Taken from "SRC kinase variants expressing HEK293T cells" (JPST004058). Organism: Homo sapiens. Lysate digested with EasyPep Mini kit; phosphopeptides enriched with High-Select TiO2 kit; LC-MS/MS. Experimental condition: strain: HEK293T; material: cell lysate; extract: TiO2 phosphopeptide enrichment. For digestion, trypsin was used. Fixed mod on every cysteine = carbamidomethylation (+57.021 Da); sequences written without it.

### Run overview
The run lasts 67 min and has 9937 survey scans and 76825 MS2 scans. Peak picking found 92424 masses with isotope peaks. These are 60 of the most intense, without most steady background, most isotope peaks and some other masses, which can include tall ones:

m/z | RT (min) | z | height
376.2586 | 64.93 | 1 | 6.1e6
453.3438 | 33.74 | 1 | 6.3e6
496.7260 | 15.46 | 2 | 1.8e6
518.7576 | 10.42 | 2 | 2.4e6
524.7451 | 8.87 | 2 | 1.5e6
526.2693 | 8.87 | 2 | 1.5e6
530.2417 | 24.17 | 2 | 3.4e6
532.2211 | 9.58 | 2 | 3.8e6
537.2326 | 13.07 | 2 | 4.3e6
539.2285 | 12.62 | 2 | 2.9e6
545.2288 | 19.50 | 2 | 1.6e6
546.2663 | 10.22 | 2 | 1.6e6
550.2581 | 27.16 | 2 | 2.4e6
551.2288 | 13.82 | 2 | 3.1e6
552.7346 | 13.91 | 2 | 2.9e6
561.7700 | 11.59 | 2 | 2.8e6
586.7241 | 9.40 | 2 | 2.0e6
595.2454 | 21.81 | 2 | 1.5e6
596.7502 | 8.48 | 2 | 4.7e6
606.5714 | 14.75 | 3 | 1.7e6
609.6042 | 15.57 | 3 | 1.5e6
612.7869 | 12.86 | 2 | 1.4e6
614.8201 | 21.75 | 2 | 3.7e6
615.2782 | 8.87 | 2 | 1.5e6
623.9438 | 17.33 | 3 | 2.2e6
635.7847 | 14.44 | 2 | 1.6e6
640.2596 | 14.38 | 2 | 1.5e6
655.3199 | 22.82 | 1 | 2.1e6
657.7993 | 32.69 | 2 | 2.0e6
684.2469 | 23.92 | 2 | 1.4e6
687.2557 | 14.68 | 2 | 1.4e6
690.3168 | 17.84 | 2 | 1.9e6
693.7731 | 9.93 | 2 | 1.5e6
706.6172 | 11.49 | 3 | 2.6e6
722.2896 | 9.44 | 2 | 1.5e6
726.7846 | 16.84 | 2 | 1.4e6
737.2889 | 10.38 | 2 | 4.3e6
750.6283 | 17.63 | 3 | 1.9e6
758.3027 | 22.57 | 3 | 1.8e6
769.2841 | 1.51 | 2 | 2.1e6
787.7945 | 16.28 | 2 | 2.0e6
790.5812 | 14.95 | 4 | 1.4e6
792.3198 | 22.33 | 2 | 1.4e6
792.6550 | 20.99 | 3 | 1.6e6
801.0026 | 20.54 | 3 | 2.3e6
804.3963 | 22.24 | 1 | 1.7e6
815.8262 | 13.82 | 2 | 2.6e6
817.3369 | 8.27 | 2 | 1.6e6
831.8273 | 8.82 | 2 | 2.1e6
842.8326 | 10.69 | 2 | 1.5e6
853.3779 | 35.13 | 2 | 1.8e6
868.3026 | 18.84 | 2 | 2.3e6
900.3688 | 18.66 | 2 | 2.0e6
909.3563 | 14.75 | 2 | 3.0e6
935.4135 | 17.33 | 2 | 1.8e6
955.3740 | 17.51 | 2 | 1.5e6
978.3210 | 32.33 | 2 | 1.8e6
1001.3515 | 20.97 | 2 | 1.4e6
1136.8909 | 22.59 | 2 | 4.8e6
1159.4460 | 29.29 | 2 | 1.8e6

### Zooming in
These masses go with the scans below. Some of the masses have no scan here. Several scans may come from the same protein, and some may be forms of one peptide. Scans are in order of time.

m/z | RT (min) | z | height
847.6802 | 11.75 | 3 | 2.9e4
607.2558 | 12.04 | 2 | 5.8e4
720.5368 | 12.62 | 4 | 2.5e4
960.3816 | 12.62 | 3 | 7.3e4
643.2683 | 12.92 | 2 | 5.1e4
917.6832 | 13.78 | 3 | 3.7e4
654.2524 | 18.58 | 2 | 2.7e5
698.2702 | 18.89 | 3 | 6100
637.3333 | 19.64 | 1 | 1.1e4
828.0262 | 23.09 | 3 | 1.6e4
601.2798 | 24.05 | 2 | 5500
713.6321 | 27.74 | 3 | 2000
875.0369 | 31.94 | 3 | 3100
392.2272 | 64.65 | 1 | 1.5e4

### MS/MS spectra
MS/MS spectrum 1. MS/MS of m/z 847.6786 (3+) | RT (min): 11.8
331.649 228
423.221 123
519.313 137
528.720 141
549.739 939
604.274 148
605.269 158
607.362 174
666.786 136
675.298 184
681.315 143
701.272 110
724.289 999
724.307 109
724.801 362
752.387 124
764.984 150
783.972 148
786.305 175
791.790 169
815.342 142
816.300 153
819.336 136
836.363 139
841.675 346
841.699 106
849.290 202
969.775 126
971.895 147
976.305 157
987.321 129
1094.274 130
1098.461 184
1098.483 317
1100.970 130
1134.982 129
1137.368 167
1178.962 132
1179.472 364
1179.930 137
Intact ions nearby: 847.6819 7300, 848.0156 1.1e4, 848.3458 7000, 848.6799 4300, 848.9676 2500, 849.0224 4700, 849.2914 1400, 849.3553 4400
Fragment matches: 1179.472 = y23 2+ 13C; 841.675 = prec-H2O 3+; 849.290 = y15-NH3 2+; 791.790 = y14-NH3 2+; 604.274 = b13 2+; 1178.962 = y23 2+; 1134.982 = b24-H3PO4 2+
Candidates, best first:
1. SPPASSAASADQHSQSGSSS(ph)DNTER, probability 20%
2. SPPASSAASADQHSQSGSS(ph)SDNTER, probability 15%
3. SPPASSAASADQHSQSGS(ph)SSDNTER, probability 10%
4. SPPASSAASADQHSQSGSSSDNT(ph)ER, probability 5%
Positional isomers that this scan does not fully resolve.

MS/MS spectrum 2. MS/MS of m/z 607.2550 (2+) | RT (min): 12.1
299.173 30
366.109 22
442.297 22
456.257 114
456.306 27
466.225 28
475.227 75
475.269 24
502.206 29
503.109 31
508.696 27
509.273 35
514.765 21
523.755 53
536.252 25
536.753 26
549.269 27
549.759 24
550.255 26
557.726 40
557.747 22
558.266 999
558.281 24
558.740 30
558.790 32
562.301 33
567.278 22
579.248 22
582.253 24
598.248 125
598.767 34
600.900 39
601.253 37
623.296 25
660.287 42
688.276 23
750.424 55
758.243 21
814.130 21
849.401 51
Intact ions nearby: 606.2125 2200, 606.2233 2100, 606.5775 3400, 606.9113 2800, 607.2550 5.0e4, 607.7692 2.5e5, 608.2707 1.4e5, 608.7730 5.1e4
Fragment matches: 558.266 = prec-H3PO4 2+; 598.248 = prec-H2O 2+; 456.257 = y4; 475.227 = y8 2+; 750.424 = y7-H3PO4; 523.755 = y9 2+; 660.287 = b6-H3PO4; 466.225 = y8-H2O 2+; 366.109 = b3; 758.243 = b6
Candidates, best first:
1. S(ph)PTPKS(ph)PPSR, probability 85%

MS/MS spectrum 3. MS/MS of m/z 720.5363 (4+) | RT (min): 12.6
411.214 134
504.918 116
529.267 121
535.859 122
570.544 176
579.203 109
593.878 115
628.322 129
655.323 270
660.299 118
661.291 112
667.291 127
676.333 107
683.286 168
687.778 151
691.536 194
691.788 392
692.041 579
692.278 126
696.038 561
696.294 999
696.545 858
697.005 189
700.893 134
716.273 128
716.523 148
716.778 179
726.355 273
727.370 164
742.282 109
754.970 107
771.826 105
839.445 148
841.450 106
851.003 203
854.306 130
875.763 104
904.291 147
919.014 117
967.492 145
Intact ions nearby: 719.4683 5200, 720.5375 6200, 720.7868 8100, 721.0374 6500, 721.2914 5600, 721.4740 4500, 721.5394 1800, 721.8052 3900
Fragment matches: 696.294 = prec-H3PO4 4+ 13C; 696.545 = prec-H3PO4 4+ 13C2; 696.038 = prec-H3PO4 4+; 726.355 = y6; 655.323 = y5; 716.778 = prec-NH3 4+ 13C2; 716.523 = prec-NH3 4+ 13C; 839.445 = y7; 904.291 = b16-H2O 2+; 967.492 = y8; 411.214 = y7-H2O 2+; 716.273 = prec-NH3 4+; 504.918 = y13 3+; 742.282 = b20 3+
Candidates, best first:
1. KS(ph)DGACDS(ph)PSSDKENSSQIAQDHQK, probability 20%
2. KSDGACDS(ph)PSSDKENSS(ph)QIAQDHQK, probability 10%
3. KSDGACDS(ph)PSSDKENS(ph)SQIAQDHQK, probability 5%
Positional isomers that this scan does not fully resolve.

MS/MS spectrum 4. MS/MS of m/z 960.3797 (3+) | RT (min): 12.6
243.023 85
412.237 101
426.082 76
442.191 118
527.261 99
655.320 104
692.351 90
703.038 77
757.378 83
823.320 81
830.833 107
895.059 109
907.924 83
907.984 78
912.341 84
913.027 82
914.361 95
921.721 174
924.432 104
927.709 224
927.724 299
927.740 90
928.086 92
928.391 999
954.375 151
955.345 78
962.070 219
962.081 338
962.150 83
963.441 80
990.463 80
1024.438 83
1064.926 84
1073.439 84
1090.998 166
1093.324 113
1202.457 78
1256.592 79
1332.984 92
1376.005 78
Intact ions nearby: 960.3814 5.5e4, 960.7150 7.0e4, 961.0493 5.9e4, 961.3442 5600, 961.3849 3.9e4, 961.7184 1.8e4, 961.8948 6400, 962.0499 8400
Fragment matches: 927.724 = prec-H3PO4 3+; 954.375 = prec-H2O 3+; 442.191 = b5-NH3; 655.320 = y5; 412.237 = y3; 527.261 = y4; 1064.926 = y18-NH3 2+; 1073.439 = y18 2+; 1024.438 = y18-H3PO4 2+; 1376.005 = y24 2+; 1202.457 = y20-NH3 2+
Candidates, best first:
1. KSDGACDS(ph)PSSDKENSS(ph)QIAQDHQK, probability 10%
2. KSDGACDS(ph)PSSDKENS(ph)SQIAQDHQK, probability 10%
3. KSDGACDS(ph)PSS(ph)DKENSSQIAQDHQK, probability 5%
4. KSDGACDS(ph)PS(ph)SDKENSSQIAQDHQK, probability 5%
Positional isomers that this scan does not fully resolve.

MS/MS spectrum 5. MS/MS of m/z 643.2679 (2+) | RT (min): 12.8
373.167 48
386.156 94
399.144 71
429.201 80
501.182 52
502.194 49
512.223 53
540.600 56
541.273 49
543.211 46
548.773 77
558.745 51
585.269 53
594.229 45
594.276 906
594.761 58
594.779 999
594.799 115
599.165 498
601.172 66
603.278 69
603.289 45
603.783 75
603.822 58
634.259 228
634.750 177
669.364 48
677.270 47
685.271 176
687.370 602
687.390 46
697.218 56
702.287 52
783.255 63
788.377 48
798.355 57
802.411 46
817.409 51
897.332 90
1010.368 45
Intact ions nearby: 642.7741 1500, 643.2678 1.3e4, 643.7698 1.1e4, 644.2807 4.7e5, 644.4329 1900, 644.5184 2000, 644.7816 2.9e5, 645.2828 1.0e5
Fragment matches: 594.779 = prec-H3PO4 2+ 13C; 594.276 = prec-H3PO4 2+; 687.370 = y6; 599.165 = b4; 634.259 = prec-H2O 2+; 634.750 = prec-NH3 2+; 685.271 = b6-H3PO4; 386.156 = b3-H3PO4; 783.255 = b6; 798.355 = b7-H3PO4; 501.182 = b4-H3PO4; 669.364 = y6-H2O; 373.167 = y3-NH3; 1010.368 = b8
Candidates, best first:
1. RCS(ph)DPSLNEK, probability 99%

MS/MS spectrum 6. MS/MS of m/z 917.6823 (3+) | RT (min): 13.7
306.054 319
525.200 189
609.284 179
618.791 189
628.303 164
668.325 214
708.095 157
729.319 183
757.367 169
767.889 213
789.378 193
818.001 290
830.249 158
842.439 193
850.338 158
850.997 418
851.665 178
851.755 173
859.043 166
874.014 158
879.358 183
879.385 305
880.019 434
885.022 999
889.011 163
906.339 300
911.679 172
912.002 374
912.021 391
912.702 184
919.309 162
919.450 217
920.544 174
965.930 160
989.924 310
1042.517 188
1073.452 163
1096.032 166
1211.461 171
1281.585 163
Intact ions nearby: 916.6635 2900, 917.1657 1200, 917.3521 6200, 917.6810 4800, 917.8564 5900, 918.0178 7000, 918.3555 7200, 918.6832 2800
Fragment matches: 885.022 = prec-H3PO4 3+; 912.021 = prec-H2O 3+ 13C; 912.002 = prec-NH3 3+; 989.924 = y17 2+; 911.679 = prec-H2O 3+; 628.303 = y11 2+
Candidates, best first:
1. SDGACDS(ph)PSS(ph)DKENSSQIAQDHQK, probability 10%
2. SDGACDS(ph)PS(ph)SDKENSSQIAQDHQK, probability 10%
3. SDGACDS(ph)PSSDKENSS(ph)QIAQDHQK, probability 10%
4. S(ph)DGACDSPSS(ph)DKENSSQIAQDHQK, probability 5%
Positional isomers that this scan does not fully resolve.

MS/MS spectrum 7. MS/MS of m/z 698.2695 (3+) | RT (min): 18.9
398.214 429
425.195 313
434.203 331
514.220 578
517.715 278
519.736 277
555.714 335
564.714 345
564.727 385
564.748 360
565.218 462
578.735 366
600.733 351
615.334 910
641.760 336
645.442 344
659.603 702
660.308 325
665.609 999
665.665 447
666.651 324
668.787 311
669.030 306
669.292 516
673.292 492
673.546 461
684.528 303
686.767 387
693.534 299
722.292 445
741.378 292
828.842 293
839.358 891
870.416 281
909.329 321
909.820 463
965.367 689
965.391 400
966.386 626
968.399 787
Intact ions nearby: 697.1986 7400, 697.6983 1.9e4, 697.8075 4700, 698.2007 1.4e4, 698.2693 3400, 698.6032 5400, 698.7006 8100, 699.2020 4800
Fragment matches: 665.609 = prec-H3PO4 3+; 615.334 = y5; 839.358 = y7; 968.399 = y8; 965.367 = b9; 514.220 = b10-H3PO4 2+; 909.820 = y16-NH3 2+; 565.218 = y9 2+ 13C; 722.292 = b6; 398.214 = b4-H3PO4; 578.735 = b11-H3PO4 2+; 564.714 = y9 2+; 555.714 = y9-H2O 2+; 434.203 = b9-H3PO4 2+; 909.329 = b16 2+; 741.378 = y7-H3PO4; 870.416 = y8-H3PO4
Candidates, best first:
1. TRGT(ph)PEDGACEGS(ph)PLEEK, probability 70%
2. T(ph)RGTPEDGACEGS(ph)PLEEK, probability 20%
Positional isomers that this scan does not fully resolve.

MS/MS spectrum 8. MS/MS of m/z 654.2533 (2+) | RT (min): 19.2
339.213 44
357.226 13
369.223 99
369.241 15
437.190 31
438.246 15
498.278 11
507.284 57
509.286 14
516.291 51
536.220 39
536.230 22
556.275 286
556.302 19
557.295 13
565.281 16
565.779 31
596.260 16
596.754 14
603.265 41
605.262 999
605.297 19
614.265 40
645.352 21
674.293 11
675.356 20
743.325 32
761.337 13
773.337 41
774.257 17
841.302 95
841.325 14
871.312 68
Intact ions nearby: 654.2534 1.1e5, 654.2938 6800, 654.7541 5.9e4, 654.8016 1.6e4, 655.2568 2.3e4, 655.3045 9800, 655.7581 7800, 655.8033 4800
Fragment matches: 605.262 = prec-H3PO4 2+; 603.265 = y6-H3PO4; 536.220 = b4; 774.257 = b6
Candidates, best first:
1. T(ph)KPEAS(ph)GSENK, probability 50%
2. T(ph)KPEASGS(ph)ENK, probability 40%
Positional isomers that this scan does not fully resolve.

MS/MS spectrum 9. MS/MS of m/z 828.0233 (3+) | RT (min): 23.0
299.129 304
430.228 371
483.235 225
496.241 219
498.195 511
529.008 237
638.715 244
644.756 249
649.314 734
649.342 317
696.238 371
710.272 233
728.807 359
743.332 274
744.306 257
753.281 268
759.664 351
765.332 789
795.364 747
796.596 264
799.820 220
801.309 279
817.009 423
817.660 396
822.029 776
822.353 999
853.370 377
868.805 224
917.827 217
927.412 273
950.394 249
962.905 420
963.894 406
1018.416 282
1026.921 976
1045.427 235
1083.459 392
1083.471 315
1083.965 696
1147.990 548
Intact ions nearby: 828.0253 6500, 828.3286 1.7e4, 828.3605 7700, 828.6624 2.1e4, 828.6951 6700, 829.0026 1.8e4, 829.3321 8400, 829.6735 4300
Fragment matches: 822.353 = prec-NH3 3+; 1026.921 = y18 2+; 765.332 = y20 3+; 822.029 = prec-H2O 3+; 795.364 = prec-H3PO4 3+; 1083.965 = y19 2+ 13C; 498.195 = y4; 1083.459 = y19 2+; 430.228 = b4; 299.129 = b3-H2O; 1018.416 = y18-NH3 2+; 927.412 = b17 2+; 644.756 = y11 2+; 1045.427 = y9
Candidates, best first:
1. STQIENQHQGAQDTSDLMS(ph)PSK, probability 70%
2. STQIENQHQGAQDTSDLMSPS(ph)K, probability 15%
Positional isomers that this scan does not fully resolve.

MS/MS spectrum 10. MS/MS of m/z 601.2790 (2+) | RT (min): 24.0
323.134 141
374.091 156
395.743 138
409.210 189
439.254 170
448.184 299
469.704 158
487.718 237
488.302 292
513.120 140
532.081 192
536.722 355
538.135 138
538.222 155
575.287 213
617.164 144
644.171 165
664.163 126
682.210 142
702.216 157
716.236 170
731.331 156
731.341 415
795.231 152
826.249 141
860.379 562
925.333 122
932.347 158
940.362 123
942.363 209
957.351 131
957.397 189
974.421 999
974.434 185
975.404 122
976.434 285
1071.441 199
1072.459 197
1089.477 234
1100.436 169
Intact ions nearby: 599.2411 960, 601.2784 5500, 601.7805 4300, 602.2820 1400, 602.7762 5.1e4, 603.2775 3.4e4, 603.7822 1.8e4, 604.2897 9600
Fragment matches: 974.421 = y7; 860.379 = y6; 731.341 = y5; 488.302 = y4; 487.718 = y7 2+; 942.363 = b7; 1071.441 = y8-NH3; 957.397 = y7-NH3; 925.333 = b7-NH3
Candidates, best first:
1. LNNEY(ph)EVIK, probability 99%

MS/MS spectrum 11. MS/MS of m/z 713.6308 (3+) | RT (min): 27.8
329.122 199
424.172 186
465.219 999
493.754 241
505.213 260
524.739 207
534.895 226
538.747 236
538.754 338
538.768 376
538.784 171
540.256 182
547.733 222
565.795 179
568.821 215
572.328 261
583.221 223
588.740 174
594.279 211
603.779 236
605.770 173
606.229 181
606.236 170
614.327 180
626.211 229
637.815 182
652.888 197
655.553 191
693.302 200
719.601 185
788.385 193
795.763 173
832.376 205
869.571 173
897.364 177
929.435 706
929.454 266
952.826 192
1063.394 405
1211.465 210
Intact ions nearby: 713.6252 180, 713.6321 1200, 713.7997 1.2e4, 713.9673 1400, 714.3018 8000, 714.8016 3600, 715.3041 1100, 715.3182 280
Fragment matches: 465.219 = y8 2+; 929.435 = y8; 1063.394 = b8; 538.754 = y9 2+; 594.279 = y10-NH3 2+; 832.376 = y7
Candidates, best first:
1. ERTS(ph)S(ph)LTQFPPSQSEER, probability 25%
2. ERT(ph)SS(ph)LTQFPPSQSEER, probability 10%
3. ERT(ph)S(ph)SLTQFPPSQSEER, probability 10%
4. ERTSS(ph)LT(ph)QFPPSQSEER, probability 5%
Positional isomers that this scan does not fully resolve.

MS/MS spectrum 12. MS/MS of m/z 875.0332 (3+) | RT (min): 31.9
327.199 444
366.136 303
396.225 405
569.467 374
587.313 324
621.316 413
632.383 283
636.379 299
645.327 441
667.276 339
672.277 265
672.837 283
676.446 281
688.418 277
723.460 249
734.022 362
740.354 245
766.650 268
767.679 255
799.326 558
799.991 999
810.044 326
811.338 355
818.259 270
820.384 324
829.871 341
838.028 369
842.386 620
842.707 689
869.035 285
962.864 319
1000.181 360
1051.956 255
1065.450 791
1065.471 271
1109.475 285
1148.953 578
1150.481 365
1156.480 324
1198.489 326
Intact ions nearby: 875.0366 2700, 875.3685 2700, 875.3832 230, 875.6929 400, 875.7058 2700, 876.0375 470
Fragment matches: 1065.450 = y18 2+; 842.386 = prec-H3PO4 3+; 1148.953 = y19 2+; 799.326 = y20 3+; 327.199 = b3; 396.225 = b4-H3PO4; 1198.489 = y20 2+; 962.864 = b15 2+; 869.035 = prec-H2O 3+
Candidates, best first:
1. NLVS(ph)PAY(ph)CTQESREEIPGGEAR, probability 30%
2. NLVS(ph)PAYCTQES(ph)REEIPGGEAR, probability 20%
3. NLVS(ph)PAYCT(ph)QESREEIPGGEAR, probability 10%
Positional isomers that this scan does not fully resolve.

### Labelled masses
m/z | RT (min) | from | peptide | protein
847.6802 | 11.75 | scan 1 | SPPASSAASADQHSQSGSSS(ph)DNTER (only a guess) | YAF2, if the peptide is right
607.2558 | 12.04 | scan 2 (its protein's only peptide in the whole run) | S(ph)PTPKS(ph)PPSR | PARVA (rests on one peptide)
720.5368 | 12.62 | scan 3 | KS(ph)DGACDS(ph)PSSDKENSSQIAQDHQK (only a guess) | BAZ1B, if the peptide is right
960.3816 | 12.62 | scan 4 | KSDGACDS(ph)PSSDKENSS(ph)QIAQDHQK (only a guess) | BAZ1B, if the peptide is right
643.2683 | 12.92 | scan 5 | RCS(ph)DPSLNEK | MTMR3
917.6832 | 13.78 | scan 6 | SDGACDS(ph)PSS(ph)DKENSSQIAQDHQK (only a guess) | BAZ1B, if the peptide is right
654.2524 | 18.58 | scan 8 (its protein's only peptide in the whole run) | T(ph)KPEAS(ph)GSENK (site uncertain) | GUCY1A2 (rests on one peptide)
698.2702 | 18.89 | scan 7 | TRGT(ph)PEDGACEGS(ph)PLEEK (site uncertain) | RBM20
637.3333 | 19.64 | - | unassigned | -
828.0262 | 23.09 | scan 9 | STQIENQHQGAQDTSDLMS(ph)PSK (site uncertain) | INTS10
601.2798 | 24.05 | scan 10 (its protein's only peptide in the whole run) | LNNEY(ph)EVIK | TRIP11 (rests on one peptide)
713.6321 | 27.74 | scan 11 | ERTS(ph)S(ph)LTQFPPSQSEER (only a guess) | RANBP3, if the peptide is right
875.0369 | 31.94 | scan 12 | NLVS(ph)PAY(ph)CTQESREEIPGGEAR (only a guess) | TXLNG, if the peptide is right
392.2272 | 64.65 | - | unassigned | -